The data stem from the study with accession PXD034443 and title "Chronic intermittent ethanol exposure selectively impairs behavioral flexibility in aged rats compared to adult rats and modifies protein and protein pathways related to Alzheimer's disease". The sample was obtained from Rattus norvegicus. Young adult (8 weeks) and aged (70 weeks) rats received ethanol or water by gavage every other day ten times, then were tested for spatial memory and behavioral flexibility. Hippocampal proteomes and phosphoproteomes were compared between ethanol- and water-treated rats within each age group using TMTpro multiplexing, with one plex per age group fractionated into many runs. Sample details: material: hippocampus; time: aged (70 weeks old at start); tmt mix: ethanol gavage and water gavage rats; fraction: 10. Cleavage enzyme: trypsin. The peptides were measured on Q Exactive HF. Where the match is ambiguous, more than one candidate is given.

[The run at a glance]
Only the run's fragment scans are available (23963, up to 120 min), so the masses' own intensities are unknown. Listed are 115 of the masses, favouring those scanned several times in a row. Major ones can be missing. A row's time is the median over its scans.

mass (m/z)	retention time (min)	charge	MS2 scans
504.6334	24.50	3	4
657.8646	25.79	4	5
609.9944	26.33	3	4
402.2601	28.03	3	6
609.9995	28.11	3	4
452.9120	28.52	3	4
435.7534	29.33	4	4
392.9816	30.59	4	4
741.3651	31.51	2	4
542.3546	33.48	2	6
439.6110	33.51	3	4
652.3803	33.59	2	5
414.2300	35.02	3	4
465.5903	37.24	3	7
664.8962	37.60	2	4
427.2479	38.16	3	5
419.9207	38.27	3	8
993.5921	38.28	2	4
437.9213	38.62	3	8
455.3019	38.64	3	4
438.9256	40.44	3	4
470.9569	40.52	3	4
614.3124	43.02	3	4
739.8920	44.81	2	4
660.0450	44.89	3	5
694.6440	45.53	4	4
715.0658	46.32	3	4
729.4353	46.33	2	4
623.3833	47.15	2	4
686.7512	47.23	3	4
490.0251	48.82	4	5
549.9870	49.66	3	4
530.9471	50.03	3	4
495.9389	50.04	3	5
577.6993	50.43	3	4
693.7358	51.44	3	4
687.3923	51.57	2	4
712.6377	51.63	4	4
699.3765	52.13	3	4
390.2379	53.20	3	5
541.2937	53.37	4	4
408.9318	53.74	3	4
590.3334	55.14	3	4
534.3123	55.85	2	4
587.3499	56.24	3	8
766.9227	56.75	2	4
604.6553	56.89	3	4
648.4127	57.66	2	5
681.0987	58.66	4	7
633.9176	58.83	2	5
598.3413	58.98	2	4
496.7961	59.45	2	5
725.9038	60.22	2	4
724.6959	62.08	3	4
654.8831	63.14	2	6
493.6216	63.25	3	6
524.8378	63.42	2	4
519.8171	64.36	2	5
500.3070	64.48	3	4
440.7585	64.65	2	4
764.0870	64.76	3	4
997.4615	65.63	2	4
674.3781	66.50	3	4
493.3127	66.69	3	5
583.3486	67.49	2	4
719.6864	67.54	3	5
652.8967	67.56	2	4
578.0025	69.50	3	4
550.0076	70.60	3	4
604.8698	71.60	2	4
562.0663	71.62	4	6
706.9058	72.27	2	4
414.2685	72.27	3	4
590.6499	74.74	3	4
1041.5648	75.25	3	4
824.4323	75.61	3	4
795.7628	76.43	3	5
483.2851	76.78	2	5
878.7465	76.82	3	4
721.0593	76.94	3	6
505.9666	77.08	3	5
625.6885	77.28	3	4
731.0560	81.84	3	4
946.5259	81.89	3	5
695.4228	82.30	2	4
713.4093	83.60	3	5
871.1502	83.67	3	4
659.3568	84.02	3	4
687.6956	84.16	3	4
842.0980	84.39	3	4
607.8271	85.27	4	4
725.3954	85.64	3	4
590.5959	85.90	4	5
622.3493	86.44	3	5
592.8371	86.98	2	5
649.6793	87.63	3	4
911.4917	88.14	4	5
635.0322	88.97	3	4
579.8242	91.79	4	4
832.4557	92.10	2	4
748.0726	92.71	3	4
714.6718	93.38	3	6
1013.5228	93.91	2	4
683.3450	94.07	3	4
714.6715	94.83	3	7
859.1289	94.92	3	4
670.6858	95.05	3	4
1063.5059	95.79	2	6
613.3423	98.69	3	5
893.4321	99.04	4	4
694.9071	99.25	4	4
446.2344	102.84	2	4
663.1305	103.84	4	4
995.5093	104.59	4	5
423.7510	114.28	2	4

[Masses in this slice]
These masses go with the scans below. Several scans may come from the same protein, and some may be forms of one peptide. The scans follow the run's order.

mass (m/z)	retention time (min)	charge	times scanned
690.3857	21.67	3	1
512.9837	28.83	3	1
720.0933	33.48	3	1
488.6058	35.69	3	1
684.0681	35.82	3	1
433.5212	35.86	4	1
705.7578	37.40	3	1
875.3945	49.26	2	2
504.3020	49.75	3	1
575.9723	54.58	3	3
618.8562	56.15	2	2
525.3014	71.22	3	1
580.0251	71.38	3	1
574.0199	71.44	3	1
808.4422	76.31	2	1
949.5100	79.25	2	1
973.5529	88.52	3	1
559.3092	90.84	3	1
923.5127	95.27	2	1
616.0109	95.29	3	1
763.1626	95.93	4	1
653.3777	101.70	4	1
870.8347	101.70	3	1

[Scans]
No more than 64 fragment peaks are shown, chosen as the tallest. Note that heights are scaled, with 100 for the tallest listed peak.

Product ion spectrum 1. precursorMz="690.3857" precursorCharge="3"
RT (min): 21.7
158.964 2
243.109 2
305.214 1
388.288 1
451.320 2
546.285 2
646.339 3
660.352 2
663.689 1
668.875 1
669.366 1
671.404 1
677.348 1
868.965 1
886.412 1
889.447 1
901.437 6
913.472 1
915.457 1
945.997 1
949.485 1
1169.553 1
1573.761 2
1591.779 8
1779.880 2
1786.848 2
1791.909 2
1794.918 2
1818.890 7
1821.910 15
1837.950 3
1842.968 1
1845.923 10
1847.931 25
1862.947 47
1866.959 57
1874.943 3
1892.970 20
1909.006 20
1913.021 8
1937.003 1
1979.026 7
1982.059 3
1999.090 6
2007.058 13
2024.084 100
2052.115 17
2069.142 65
Leading candidate: not identified

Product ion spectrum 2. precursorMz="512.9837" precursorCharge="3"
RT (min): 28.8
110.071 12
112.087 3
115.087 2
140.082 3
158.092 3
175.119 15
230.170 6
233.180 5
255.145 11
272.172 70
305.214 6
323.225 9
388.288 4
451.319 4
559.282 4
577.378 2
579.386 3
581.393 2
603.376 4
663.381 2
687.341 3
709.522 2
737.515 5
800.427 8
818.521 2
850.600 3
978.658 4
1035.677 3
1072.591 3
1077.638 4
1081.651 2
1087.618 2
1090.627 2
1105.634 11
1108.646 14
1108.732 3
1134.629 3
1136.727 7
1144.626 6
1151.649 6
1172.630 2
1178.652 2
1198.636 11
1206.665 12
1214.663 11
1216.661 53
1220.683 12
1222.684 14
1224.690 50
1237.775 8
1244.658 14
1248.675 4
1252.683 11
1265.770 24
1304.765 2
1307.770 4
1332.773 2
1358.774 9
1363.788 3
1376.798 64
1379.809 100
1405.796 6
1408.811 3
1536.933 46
Leading candidate: [TMTpro]-K[TMTpro]LQGTEPR
Probability correct: 99%
From: Kinesin light chain 4 (Klc4, Q5PQM2)
Fragment matches: 112.087: imm(R-NH3), 158.092: y1-NH3, 175.119: y1, 255.145: y2-NH3, 272.172: y2, 305.214: whole tag, 559.282: y5, 687.341: y6, 709.522: a1, 737.515: b1, 800.427: y7, 850.600: b2, 978.658: b3, 1035.677: b4, 1108.732: a5, 1136.727: b5, 1237.775: a6, 1265.770: b6, 1536.933: prec

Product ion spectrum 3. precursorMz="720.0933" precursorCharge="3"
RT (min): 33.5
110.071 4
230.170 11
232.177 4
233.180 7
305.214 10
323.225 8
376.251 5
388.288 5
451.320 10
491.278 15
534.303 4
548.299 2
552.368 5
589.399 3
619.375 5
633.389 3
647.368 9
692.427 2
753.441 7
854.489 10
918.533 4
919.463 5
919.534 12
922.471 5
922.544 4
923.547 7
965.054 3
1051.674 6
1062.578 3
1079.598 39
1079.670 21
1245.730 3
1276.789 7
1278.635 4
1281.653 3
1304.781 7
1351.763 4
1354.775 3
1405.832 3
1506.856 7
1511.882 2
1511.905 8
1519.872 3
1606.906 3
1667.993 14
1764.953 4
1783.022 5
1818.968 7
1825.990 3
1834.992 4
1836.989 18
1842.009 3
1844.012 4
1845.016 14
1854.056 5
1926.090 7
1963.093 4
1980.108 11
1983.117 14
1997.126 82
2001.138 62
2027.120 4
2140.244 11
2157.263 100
Leading candidate: [TMTpro]-ADGVK[TMTpro]PQTNSTK[TMTpro]
Probability correct: 99%
From: Calcium/calmodulin-dependent protein kinase type II subunit beta (Camk2b, P08413)
Fragment matches: 305.214: whole tag, 376.251: b1, 451.320: y1, 491.278: b2, 548.299: b3, 552.368: y2, 589.399: internal GVK[TMTpro], 619.375: a4, 647.368: b4, 753.441: y4, 854.489: y5, 1051.674: a5, 1062.578: y7-NH3, 1079.598: y7, 1079.670: b5, 1276.789: a7, 1304.781: b7, 1405.832: b8, 1511.905: y8, 1519.872: b9, 1606.906: b10, 1667.993: y10, 1783.022: y11

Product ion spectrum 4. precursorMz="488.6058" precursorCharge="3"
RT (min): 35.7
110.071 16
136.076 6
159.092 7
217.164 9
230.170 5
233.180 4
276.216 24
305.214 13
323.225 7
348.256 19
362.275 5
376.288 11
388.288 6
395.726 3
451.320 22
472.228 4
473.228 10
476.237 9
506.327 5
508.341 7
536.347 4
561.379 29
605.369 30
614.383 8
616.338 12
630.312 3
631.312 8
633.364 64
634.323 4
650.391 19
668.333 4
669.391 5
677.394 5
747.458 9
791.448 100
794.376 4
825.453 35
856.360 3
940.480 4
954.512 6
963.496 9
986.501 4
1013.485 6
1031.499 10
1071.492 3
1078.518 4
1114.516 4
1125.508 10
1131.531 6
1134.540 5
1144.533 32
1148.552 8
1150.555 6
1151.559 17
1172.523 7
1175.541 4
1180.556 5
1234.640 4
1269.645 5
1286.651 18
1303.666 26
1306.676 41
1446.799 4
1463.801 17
Leading candidate: no peptide assigned

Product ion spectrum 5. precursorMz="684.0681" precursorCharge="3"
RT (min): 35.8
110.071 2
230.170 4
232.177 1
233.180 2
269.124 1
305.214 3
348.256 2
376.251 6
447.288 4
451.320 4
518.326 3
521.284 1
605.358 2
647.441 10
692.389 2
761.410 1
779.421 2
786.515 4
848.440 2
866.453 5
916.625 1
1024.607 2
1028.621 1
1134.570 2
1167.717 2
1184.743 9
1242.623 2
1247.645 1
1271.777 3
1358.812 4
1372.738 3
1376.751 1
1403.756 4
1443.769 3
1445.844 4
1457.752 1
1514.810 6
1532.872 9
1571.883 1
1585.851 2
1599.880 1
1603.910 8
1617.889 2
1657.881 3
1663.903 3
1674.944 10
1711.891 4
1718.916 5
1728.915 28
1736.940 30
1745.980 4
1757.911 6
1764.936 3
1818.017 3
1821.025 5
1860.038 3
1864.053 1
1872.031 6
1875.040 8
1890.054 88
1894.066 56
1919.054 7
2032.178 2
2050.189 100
Leading candidate: [TMTpro]-AAASSSSPGNIRPVK[TMTpro]
Probability correct: 99%
From: Microtubule-associated protein 7 (Map7, A0ABK0L9L9)
Fragment matches: 269.124: internal PGN, 305.214: whole tag, 348.256: a1, 376.251: b1, 447.288: b2, 451.320: y1, 518.326: b3, 605.358: b4, 647.441: y3, 692.389: b5, 761.410: b6-H2O, 779.421: b6, 786.515: y4-NH3, 848.440: b7-H2O, 866.453: b7, 916.625: y5, 1134.570: b10, 1167.717: y8-NH3, 1184.743: y8, 1247.645: b11, 1271.777: y9, 1358.812: y10, 1403.756: b12, 1445.844: y11, 1532.872: y12, 1571.883: a14, 1599.880: b14, 1603.910: y13, 1674.944: y14, 2050.189: prec

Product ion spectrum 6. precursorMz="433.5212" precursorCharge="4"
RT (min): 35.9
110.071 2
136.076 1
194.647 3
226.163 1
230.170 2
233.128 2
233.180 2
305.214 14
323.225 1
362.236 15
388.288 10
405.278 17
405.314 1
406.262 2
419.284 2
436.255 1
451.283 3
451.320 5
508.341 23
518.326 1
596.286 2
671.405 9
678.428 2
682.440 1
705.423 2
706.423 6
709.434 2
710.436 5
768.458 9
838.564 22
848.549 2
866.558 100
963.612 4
Leading candidate: [TMTpro]-EK[TMTpro]PPYGK[TMTpro]
Probability correct: 99%
From: Solute carrier family 24 member 4 (Slc24a4, A0A0G2K3S9)
Fragment matches: 136.076: imm(Y), 226.163: y1++, 305.214: whole tag, 406.262: a1, 451.320: y1, 508.341: y2, 671.405: y3, 768.458: y4, 838.564: a2, 848.549: b2-H2O, 866.558: b2, 963.612: b3

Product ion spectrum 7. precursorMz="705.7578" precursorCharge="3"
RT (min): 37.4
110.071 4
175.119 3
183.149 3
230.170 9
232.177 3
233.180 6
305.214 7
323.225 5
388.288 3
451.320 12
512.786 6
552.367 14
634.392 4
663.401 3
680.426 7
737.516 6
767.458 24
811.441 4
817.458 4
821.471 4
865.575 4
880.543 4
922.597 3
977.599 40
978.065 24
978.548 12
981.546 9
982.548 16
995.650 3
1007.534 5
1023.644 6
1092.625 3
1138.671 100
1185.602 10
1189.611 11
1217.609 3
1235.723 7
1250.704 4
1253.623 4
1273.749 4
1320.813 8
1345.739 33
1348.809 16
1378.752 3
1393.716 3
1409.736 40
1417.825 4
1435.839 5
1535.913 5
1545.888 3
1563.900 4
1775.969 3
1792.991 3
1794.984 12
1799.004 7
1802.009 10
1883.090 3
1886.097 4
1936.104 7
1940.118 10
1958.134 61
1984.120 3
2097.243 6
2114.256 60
Leading candidate: [TMTpro]-K[TMTpro]QGTDPISQTK[TMTpro]
Probability correct: 99%
From: Kinesin light chain 4 (Klc4, Q5PQM2)
Fragment matches: 305.214: whole tag, 451.320: y1, 552.367: y2, 663.401: y3-NH3, 680.426: y3, 737.516: b1, 767.458: y4, 865.575: b2, 880.543: y5, 922.597: b3, 977.599: y6, 995.650: a4, 1023.644: b4, 1092.625: y7, 1138.671: b5, 1235.723: b6, 1320.813: a7, 1348.809: b7, 1378.752: y10, 1417.825: b8-H2O, 1435.839: b8, 1535.913: a9, 1545.888: b9-H2O, 1563.900: b9

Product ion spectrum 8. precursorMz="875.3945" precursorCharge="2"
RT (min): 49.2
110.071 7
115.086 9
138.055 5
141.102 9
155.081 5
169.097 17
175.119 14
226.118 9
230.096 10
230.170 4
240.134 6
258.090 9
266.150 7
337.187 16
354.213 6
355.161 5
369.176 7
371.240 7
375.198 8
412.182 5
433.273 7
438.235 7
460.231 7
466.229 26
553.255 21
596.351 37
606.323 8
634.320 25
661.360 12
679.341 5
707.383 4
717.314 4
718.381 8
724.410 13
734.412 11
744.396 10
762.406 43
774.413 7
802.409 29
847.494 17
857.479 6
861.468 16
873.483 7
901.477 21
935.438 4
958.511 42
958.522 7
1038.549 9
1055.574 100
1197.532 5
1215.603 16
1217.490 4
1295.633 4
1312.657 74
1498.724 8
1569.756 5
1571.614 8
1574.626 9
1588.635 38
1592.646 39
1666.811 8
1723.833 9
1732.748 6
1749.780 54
Leading candidate: [TMTpro]-NNSGEEFDC[Carbamidomethyl]AFR
Probability correct: 90%
From: tRNA (cytosine(34)-C(5))-methyltransferase (Nsun2, D4A3S8)
Fragment matches: 175.119: y1, 553.255: y4, 935.438: b6, 1197.532: b8, 1217.490: y10, 1749.780: prec

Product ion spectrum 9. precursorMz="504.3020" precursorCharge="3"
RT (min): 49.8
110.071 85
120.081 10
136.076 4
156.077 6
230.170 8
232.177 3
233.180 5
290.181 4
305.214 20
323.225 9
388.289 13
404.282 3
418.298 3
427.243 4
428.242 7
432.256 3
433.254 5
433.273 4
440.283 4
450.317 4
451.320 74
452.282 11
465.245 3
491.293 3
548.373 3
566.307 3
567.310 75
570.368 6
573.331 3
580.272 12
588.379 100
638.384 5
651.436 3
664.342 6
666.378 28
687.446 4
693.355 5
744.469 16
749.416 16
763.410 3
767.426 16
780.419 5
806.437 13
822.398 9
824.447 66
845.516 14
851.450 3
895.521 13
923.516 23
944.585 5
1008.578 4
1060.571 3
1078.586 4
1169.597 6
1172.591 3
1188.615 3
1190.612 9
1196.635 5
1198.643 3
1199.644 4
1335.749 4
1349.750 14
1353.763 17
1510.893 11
Leading candidate: [TMTpro]-FDVTGVHK[TMTpro]
Probability correct: 99%
From: Tectonin beta-propeller repeat containing 2 (Tecpr2, A0ABK0LI88)
Fragment matches: 110.071: imm(H), 120.081: imm(F), 305.214: whole tag, 451.320: y1, 452.282: b1, 567.310: b2, 570.368: y2-H2O, 588.379: y2, 638.384: a3, 666.378: b3, 687.446: y3, 744.469: y4, 749.416: b4-H2O, 767.426: b4, 806.437: b5-H2O, 824.447: b5, 845.516: y5, 895.521: a6, 923.516: b6, 944.585: y6, 1060.571: b7, 1510.893: prec

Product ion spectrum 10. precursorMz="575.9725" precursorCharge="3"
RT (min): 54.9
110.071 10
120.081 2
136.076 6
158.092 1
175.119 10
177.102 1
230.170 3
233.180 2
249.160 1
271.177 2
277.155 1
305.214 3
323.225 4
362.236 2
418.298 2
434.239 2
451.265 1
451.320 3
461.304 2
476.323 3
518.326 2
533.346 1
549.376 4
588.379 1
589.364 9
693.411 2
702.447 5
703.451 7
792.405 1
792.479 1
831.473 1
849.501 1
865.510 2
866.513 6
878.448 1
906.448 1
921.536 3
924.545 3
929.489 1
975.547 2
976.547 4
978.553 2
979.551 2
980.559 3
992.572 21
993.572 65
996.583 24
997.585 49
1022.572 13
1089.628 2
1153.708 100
Leading candidate: no reliable match

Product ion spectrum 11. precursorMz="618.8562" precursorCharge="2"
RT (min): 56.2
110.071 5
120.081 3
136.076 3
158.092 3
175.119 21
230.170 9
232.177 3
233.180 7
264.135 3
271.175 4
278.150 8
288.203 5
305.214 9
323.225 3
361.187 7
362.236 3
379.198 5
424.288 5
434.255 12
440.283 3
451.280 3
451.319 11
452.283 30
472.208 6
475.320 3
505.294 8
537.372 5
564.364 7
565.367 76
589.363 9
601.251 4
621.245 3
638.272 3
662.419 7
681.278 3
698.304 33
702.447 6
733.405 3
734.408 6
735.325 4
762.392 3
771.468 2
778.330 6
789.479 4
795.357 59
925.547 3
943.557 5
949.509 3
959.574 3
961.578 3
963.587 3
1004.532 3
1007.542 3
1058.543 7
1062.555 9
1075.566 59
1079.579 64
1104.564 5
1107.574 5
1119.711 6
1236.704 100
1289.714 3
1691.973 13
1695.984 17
Leading candidate: [TMTpro]-GINLSC[Carbamidomethyl]IR
Probability correct: 90%
From: Disco-interacting protein 2 homolog B (Dip2b, A0ABK0M0J6)
Fragment matches: 158.092: y1-NH3, 175.119: y1, 271.175: y2-NH3, 288.203: y2, 305.214: whole tag, 362.236: b1, 475.320: b2, 589.363: b3, 702.447: b4, 762.392: y6, 771.468: b5-H2O, 789.479: b5, 949.509: b6, 1236.704: prec

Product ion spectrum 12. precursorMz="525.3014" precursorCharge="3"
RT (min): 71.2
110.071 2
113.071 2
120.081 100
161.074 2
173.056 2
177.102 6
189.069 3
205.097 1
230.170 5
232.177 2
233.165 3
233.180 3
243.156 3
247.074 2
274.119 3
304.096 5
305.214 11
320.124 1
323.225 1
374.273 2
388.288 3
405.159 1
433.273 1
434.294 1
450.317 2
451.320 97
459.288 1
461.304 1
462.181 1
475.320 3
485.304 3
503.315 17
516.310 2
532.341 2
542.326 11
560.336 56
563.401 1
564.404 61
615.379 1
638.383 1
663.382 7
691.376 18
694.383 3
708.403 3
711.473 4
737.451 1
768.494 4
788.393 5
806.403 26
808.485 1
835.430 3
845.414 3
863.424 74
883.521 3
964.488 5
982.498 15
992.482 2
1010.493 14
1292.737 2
Leading candidate: [TMTpro]-PTGMDGFLK[TMTpro]
Probability correct: 99%
From: MAP7 domain-containing protein 2 (Map7d2, D4A4L4)
Fragment matches: 120.081: imm(F), 161.074: internal GM-CO, 173.056: internal DG, 177.102: internal GF-CO, 189.069: internal GM, 205.097: internal GF, 247.074: internal MD, 304.096: internal GMD, 305.214: whole tag, 320.124: internal DGF, 374.273: a1, 434.294: y1-NH3, 451.320: y1, 475.320: a2, 485.304: b2-H2O, 503.315: b2, 532.341: a3, 542.326: b3-H2O, 560.336: b3, 564.404: y2, 663.382: a4, 691.376: b4, 711.473: y3, 768.494: y4, 788.393: b5-H2O, 806.403: b5, 835.430: a6, 845.414: b6-H2O, 863.424: b6, 883.521: y5, 982.498: a7, 992.482: b7-H2O, 1010.493: b7

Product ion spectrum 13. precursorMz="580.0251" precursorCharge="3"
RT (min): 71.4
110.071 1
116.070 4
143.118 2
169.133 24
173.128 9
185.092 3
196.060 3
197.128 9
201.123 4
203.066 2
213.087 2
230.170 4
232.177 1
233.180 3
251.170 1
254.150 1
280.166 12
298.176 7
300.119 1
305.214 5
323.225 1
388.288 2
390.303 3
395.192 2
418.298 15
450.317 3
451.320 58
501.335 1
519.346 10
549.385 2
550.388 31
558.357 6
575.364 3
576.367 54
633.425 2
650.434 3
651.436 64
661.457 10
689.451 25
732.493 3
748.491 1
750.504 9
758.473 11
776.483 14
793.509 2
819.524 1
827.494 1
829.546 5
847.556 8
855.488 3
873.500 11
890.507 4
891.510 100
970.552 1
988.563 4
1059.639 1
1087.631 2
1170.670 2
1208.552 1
Leading candidate: [TMTpro]-LTGISDPVTVK[TMTpro]
Probability correct: 99%
From: Noelin (Olfm1, Q62609)
Fragment matches: 169.133: internal PV-CO, 173.128: internal IS-CO, 185.092: internal DP-CO, 197.128: internal PV, 201.123: internal IS, 203.066: internal SD, 213.087: internal DP, 280.166: internal PVT-H2O, 298.176: internal PVT, 300.119: internal SDP, 305.214: whole tag, 390.303: a1, 418.298: b1, 451.320: y1, 501.335: b2-H2O, 519.346: b2, 550.388: y2, 558.357: b3-H2O, 576.367: b3, 633.425: y3-H2O, 651.436: y3, 661.457: a4, 689.451: b4, 732.493: y4-H2O, 748.491: a5, 750.504: y4, 758.473: b5-H2O, 776.483: b5, 829.546: y5-H2O, 847.556: y5, 873.500: b6-H2O, 891.510: b6, 970.552: b7-H2O, 988.563: b7, 1059.639: a8, 1087.631: b8, 1170.670: b9-H2O

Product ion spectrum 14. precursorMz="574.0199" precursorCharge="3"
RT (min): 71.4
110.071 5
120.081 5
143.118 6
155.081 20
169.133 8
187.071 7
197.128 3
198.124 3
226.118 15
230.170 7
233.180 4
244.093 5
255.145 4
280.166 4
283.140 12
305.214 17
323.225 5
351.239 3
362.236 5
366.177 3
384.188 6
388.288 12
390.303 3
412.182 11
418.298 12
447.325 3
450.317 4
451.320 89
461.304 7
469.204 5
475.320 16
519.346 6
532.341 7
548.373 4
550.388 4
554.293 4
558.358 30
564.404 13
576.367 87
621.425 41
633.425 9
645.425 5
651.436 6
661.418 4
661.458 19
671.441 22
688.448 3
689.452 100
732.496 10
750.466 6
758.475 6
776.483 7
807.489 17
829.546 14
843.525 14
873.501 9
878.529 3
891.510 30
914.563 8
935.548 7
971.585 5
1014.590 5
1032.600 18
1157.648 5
Compared with scan 13, this peptide measures about 18.02 Da lighter. Recurring here: scan 13's b1, b2, b3, b4, b5, b6, y1 and y2. Moved by the same mass: that scan's y3 to 633.425, y4 to 732.496, y5 to 829.546.
Leading candidate: [TMTpro]-LTGISDPVT[Dehydrated]VK[TMTpro]
Probability correct: 75%
From: Noelin (Olfm1, Q62609), if the peptide is right
Fragment matches: 169.133: internal PV-CO, 197.128: internal PV, 280.166: internal PVT[Dehydrated], 305.214: whole tag, 390.303: a1, 418.298: b1, 451.320: y1, 519.346: b2, 548.373: a3, 550.388: y2, 558.358: b3-H2O, 576.367: b3, 633.425: y3, 661.458: a4, 671.441: b4-H2O, 689.452: b4, 732.496: y4, 758.475: b5-H2O, 776.483: b5, 829.546: y5, 873.501: b6-H2O, 891.510: b6

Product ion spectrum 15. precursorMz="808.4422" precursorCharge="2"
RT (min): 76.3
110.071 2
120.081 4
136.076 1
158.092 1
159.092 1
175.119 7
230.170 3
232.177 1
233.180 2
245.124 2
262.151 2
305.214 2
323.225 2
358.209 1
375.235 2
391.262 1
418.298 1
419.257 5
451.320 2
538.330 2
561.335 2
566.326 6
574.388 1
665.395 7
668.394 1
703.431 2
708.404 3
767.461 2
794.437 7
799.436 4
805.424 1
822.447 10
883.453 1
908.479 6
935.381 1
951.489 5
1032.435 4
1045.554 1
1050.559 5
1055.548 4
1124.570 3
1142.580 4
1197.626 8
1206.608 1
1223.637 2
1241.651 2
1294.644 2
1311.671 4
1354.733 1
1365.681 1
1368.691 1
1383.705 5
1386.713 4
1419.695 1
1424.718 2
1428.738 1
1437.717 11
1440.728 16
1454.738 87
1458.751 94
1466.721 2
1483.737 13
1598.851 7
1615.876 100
Leading candidate: [TMTpro]-NFVENFSVISR
Probability correct: 99%
From: Elongator complex protein 2 (Elp2, Q496Z0)
Fragment matches: 120.081: imm(F), 158.092: y1-NH3, 175.119: y1, 245.124: y2-NH3, 262.151: y2, 305.214: whole tag, 358.209: y3-NH3, 375.235: y3, 391.262: a1, 419.257: b1, 538.330: a2, 561.335: y5, 566.326: b2, 665.395: b3, 708.404: y6, 794.437: b4, 799.436: prec-H2O++, 805.424: y7-NH3, 822.447: y7, 908.479: b5, 951.489: y8, 1050.559: y9, 1055.548: b6, 1124.570: b7-H2O, 1142.580: b7, 1197.626: y10, 1223.637: b8-H2O, 1241.651: b8, 1354.733: b9, 1615.876: prec

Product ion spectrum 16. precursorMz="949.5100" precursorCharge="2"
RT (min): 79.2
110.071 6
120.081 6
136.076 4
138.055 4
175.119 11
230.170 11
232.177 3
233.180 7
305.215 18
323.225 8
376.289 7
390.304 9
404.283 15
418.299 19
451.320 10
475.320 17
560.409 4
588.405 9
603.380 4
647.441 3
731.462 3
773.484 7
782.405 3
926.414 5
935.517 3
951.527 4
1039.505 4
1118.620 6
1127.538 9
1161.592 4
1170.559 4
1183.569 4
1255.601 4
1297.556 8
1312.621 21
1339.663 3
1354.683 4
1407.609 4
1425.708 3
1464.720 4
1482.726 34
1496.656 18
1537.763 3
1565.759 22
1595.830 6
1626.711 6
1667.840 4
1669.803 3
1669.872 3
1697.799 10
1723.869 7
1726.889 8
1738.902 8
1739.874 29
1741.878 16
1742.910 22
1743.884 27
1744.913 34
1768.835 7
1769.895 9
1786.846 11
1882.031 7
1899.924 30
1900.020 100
Leading candidate: [TMTpro]-LGIGQSQEMNTLFR
Probability correct: 90%
From: La ribonucleoprotein 1, translational regulator (Larp1, A0A8I6GJC3)
Fragment matches: 120.081: imm(F), 175.119: y1, 305.215: whole tag, 390.304: a1, 418.299: b1, 475.320: b2, 560.409: a3, 588.405: b3, 773.484: b5

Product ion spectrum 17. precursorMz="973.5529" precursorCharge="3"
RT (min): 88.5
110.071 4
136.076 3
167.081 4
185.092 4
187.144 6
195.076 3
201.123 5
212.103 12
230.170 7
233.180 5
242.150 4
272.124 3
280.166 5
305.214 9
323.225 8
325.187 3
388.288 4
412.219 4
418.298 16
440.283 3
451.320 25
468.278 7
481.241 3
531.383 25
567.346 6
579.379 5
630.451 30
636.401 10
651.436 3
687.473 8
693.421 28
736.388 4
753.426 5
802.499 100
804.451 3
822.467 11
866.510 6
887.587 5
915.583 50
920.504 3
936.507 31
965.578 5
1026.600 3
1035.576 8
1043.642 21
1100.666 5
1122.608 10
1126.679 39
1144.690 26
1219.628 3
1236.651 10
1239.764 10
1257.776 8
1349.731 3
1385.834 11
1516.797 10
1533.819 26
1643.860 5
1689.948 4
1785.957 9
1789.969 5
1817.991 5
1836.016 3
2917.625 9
Leading candidate: [TMTpro]-LLVGDIQTIQPSLNSVNEGGQK[TMTpro]
Probability correct: 99%
From: Dystrophin (Dmd, P11530)
Fragment matches: 167.081: internal PS-H2O, 185.092: internal PS, 201.123: internal SL, 242.150: internal IQ, 272.124: internal VGD, 305.214: whole tag, 412.219: internal PSLN, 418.298: b1, 451.320: y1, 531.383: b2, 579.379: y2, 630.451: b3, 636.401: y3, 687.473: b4, 693.421: y4, 802.499: b5, 804.451: y5-H2O, 822.467: y5, 887.587: a6, 915.583: b6, 936.507: y6, 1035.576: y7, 1043.642: b7, 1122.608: y8, 1126.679: b8-H2O, 1144.690: b8, 1219.628: y9-NH3, 1236.651: y9, 1239.764: b9-H2O, 1257.776: b9, 1349.731: y10, 1385.834: b10, 1516.797: y12-NH3, 1533.819: y12, 1643.860: y13-H2O

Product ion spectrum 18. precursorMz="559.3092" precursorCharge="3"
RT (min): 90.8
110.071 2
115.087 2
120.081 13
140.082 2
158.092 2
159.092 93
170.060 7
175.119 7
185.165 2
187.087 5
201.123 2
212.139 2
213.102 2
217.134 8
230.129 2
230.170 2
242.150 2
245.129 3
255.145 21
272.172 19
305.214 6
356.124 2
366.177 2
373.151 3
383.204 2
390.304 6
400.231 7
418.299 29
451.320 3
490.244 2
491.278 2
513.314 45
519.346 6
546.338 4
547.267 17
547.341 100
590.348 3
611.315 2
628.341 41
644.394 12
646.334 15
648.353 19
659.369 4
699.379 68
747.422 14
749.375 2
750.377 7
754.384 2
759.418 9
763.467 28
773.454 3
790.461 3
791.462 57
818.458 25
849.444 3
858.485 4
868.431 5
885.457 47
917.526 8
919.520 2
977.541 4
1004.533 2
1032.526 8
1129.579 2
Leading candidate: [TMTpro]-LEPFWADLQPR
Probability correct: 99%
From: Intercellular adhesion molecule 5 (Icam5, D4A435)
Fragment matches: 120.081: imm(F), 158.092: y1-NH3, 159.092: imm(W), 175.119: y1, 217.134: internal PF-CO, 242.150: internal LQ, 245.129: internal PF, 255.145: y2-NH3, 272.172: y2, 305.214: whole tag, 373.151: internal WAD, 383.204: y3-NH3, 390.304: a1, 400.231: y3, 418.299: b1, 513.314: y4, 519.346: a2, 547.341: b2, 611.315: y5-NH3, 628.341: y5, 644.394: b3, 699.379: y6, 763.467: a4, 773.454: b4-H2O, 791.462: b4, 868.431: y7-NH3, 885.457: y7, 977.541: b5, 1032.526: y8, 1129.579: y9

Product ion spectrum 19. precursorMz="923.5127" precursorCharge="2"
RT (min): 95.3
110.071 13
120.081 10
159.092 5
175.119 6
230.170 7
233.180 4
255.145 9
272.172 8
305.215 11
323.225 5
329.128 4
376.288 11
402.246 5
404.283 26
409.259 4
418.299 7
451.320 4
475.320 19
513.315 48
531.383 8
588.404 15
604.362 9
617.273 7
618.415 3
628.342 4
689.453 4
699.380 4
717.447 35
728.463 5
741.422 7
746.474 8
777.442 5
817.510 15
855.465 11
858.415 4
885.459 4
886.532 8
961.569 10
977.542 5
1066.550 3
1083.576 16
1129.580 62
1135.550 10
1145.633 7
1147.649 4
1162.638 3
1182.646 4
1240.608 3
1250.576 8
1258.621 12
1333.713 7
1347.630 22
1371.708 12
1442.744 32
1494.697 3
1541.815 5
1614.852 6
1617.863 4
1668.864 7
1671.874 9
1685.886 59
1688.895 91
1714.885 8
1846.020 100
Relative to scan 18, the neutral mass is about 170.11 Da heavier. The peaks in common include that scan's y1, y2, y4, y5, y6, y7 and y9. Shifted by that mass: scan 18's b1 to 588.404 (b3 here), b2 to 717.447 (b4 here), b4 to 961.569 (b6 here), b5 to 1147.649 (b7 here).
Leading candidate: [TMTpro]-VALEPFWADLQPR
Probability correct: 99%
From: Intercellular adhesion molecule 5 (Icam5, D4A435)
Fragment matches: 120.081: imm(F), 159.092: imm(W), 175.119: y1, 255.145: y2-NH3, 272.172: y2, 305.215: whole tag, 376.288: a1, 404.283: b1, 475.320: b2, 513.315: y4, 588.404: b3, 617.273: internal PFWAD, 628.342: y5, 689.453: a4, 699.380: y6, 717.447: b4, 885.459: y7, 961.569: b6, 1129.580: y9, 1147.649: b7, 1240.608: y10-H2O, 1258.621: y10, 1333.713: b9, 1371.708: y11, 1442.744: y12, 1846.020: prec

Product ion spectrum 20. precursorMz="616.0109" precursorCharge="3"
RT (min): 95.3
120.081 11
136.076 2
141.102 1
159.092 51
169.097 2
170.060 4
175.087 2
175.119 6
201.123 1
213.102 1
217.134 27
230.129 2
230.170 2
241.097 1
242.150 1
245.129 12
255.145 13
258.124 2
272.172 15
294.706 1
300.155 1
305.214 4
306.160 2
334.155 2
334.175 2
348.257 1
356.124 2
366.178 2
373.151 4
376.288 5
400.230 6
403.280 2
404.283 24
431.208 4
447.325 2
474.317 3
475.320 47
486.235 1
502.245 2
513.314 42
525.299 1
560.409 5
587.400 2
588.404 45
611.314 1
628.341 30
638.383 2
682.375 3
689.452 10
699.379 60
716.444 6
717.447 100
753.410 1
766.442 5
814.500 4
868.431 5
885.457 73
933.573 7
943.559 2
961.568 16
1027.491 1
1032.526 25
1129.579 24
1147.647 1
Same neutral mass as scan 19, at another charge and at about the same time. Shared peaks include that scan's b7, y1, y2, y4, y5, y6, y7 and y9.
Leading candidate: [TMTpro]-VALEPFWADLQPR
Probability correct: 99%
From: Intercellular adhesion molecule 5 (Icam5, D4A435)
Fragment matches: 120.081: imm(F), 159.092: imm(W), 175.119: y1, 217.134: internal PF-CO, 230.129: internal WA-CO, 242.150: internal LQ, 245.129: internal PF, 255.145: y2-NH3, 258.124: internal WA, 272.172: y2, 300.155: internal ADL, 305.214: whole tag, 306.160: y5-NH3++, 334.155: internal FW, 373.151: internal WAD, 376.288: a1, 400.230: y3, 404.283: b1, 431.208: internal PFW, 447.325: a2, 475.320: b2, 486.235: internal WADL, 502.245: internal PFWA, 513.314: y4, 560.409: a3, 588.404: b3, 611.314: y5-NH3, 628.341: y5, 689.452: a4, 699.379: y6, 717.447: b4, 814.500: b5, 868.431: y7-NH3, 885.457: y7, 933.573: a6, 943.559: b6-H2O, 961.568: b6, 1032.526: y8, 1129.579: y9, 1147.647: b7

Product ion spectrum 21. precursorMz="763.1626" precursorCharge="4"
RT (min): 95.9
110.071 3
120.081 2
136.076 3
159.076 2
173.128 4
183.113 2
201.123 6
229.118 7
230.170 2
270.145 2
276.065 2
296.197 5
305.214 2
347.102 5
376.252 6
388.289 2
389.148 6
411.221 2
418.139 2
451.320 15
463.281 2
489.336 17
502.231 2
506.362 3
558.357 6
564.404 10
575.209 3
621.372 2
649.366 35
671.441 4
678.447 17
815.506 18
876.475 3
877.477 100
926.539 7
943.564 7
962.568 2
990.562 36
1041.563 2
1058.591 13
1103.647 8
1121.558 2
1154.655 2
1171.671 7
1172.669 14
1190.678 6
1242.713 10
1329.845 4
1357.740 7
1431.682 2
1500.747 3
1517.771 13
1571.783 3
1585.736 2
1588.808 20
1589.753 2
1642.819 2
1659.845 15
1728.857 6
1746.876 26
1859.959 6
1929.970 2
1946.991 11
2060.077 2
Leading candidate: [TMTpro]-ALC[Carbamidomethyl]LDLLSLSAAC[Carbamidomethyl]DALDQHNLK[TMTpro]
Probability correct: 99%
From: Dystrophin (Dmd, P11530)
Fragment matches: 110.071: imm(H), 159.076: internal SA, 173.128: internal LS-CO, 183.113: internal LS-H2O, 201.123: internal LS, 229.118: internal LD, 276.065: internal C[Carbamidomethyl]D, 305.214: whole tag, 347.102: internal AC[Carbamidomethyl]D, 376.252: b1, 389.148: internal C[Carbamidomethyl]LD, 418.139: internal AAC[Carbamidomethyl]D, 451.320: y1, 489.336: b2, 502.231: internal LC[Carbamidomethyl]LD, 564.404: y2, 621.372: a3, 649.366: b3, 678.447: y3, 815.506: y4, 877.477: b5, 926.539: y5-NH3, 943.564: y5, 962.568: a6, 990.562: b6, 1041.563: y6-NH3, 1058.591: y6, 1103.647: b7, 1154.655: y7-NH3, 1171.671: y7, 1172.669: b8-H2O, 1190.678: b8, 1242.713: y8, 1357.740: y9, 1500.747: y10-NH3, 1517.771: y10, 1571.783: y11-NH3, 1588.808: y11, 1642.819: y12-NH3, 1659.845: y12, 1728.857: y13-H2O, 1746.876: y13, 1859.959: y14, 1929.970: y15-NH3, 1946.991: y15, 2060.077: y16

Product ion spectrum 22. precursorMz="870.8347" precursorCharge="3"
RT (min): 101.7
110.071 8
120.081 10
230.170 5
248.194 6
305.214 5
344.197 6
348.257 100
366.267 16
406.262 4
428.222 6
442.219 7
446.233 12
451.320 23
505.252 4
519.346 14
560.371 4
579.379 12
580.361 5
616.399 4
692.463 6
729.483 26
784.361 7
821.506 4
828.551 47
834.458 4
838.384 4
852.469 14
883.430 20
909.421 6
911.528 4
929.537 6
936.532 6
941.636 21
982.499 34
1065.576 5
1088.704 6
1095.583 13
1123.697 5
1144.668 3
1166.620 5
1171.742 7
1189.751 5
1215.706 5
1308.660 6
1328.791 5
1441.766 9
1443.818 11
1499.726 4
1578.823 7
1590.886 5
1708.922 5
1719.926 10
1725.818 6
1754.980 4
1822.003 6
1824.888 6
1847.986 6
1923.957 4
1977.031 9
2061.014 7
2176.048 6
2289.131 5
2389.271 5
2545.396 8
Leading candidate: [TMTpro]-TIPLVLFTINEEDELQK[TMTpro]
Probability correct: 99%
From: Microtubule-associated protein 7 (Map7, A0ABK0L9L9)
Fragment matches: 120.081: imm(F), 305.214: whole tag, 406.262: b1, 451.320: y1, 519.346: b2, 579.379: y2, 616.399: b3, 692.463: y3, 729.483: b4, 821.506: y4, 828.551: b5, 936.532: y5, 941.636: b6, 1065.576: y6, 1088.704: b7, 1171.742: b8-H2O, 1189.751: b8, 1308.660: y8

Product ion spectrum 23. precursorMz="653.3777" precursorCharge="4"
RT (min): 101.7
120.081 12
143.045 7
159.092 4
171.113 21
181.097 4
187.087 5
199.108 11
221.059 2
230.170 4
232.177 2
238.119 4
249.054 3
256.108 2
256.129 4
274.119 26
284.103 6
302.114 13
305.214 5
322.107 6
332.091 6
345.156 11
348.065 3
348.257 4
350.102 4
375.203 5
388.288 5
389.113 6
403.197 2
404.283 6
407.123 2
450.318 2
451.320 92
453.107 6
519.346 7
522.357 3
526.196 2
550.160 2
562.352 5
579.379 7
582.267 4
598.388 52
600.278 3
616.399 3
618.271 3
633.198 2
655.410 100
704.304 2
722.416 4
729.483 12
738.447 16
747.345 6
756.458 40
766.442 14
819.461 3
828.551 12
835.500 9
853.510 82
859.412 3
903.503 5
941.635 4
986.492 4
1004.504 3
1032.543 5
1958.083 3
Same neutral mass as scan 22, at another charge and at about the same time. Recurring here: scan 22's b2, b3, b4, b5, b6, y1 and y2.
Leading candidate: [TMTpro]-TIPLVLFTINEEDELQK[TMTpro]
Probability correct: 90%
From: Microtubule-associated protein 7 (Map7, A0ABK0L9L9)
Fragment matches: 120.081: imm(F), 305.214: whole tag, 451.320: y1, 519.346: b2, 562.352: y2-NH3, 579.379: y2, 598.388: b3-H2O, 616.399: b3, 729.483: b4, 828.551: b5, 941.635: b6

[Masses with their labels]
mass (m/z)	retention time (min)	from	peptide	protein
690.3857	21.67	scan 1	not assigned	-
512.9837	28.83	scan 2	[TMTpro]-K[TMTpro]LQGTEPR	Klc4
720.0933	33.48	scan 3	[TMTpro]-ADGVK[TMTpro]PQTNSTK[TMTpro]	Camk2b
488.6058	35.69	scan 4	not assigned	-
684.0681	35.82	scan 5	[TMTpro]-AAASSSSPGNIRPVK[TMTpro]	Map7
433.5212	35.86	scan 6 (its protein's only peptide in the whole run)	[TMTpro]-EK[TMTpro]PPYGK[TMTpro]	Slc24a4 (rests on one peptide)
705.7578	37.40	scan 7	[TMTpro]-K[TMTpro]QGTDPISQTK[TMTpro]	Klc4
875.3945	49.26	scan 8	[TMTpro]-NNSGEEFDC[Carbamidomethyl]AFR	Nsun2
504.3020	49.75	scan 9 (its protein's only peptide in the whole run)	[TMTpro]-FDVTGVHK[TMTpro]	Tecpr2 (rests on one peptide)
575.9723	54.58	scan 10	not assigned	-
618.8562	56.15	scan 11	[TMTpro]-GINLSC[Carbamidomethyl]IR	Dip2b
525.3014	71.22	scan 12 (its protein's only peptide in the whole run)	[TMTpro]-PTGMDGFLK[TMTpro]	Map7d2 (rests on one peptide)
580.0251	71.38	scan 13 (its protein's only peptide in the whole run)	[TMTpro]-LTGISDPVTVK[TMTpro]	Olfm1 (rests on one peptide)
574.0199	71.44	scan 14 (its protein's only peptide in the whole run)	[TMTpro]-LTGISDPVT[Dehydrated]VK[TMTpro] (uncertain)	Olfm1, if the peptide is right (rests on one peptide)
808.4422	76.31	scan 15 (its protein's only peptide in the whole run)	[TMTpro]-NFVENFSVISR	Elp2 (rests on one peptide)
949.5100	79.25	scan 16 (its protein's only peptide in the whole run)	[TMTpro]-LGIGQSQEMNTLFR	Larp1 (rests on one peptide)
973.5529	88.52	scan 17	[TMTpro]-LLVGDIQTIQPSLNSVNEGGQK[TMTpro]	Dmd
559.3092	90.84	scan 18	[TMTpro]-LEPFWADLQPR	Icam5
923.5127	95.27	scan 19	[TMTpro]-VALEPFWADLQPR	Icam5
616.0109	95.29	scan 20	[TMTpro]-VALEPFWADLQPR	Icam5
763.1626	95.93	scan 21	[TMTpro]-ALC[Carbamidomethyl]LDLLSLSAAC[Carbamidomethyl]DALDQHNLK[TMTpro]	Dmd
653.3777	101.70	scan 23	[TMTpro]-TIPLVLFTINEEDELQK[TMTpro]	Map7
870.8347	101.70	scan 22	[TMTpro]-TIPLVLFTINEEDELQK[TMTpro]	Map7

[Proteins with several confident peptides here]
- Scans 2 and 7: 2 peptides of Kinesin light chain 4 (Klc4, Q5PQM2). These scans cover residues 495-505 and 572-579 of its 619 residues.
- Scans 5, 22 and 23: 2 peptides of Microtubule-associated protein 7 (Map7, A0ABK0L9L9). These scans cover residues 20-36 and 377-391 of its 745 residues.
- Scans 17 and 21: 2 peptides of Dystrophin (Dmd, P11530). These scans cover residues 1094-1115 and 3110-3131 of its 3677 residues.
- Scans 18, 19 and 20: 2 peptides of Intercellular adhesion molecule 5 (Icam5, D4A435). These scans cover residues 29-41 of its 917 residues.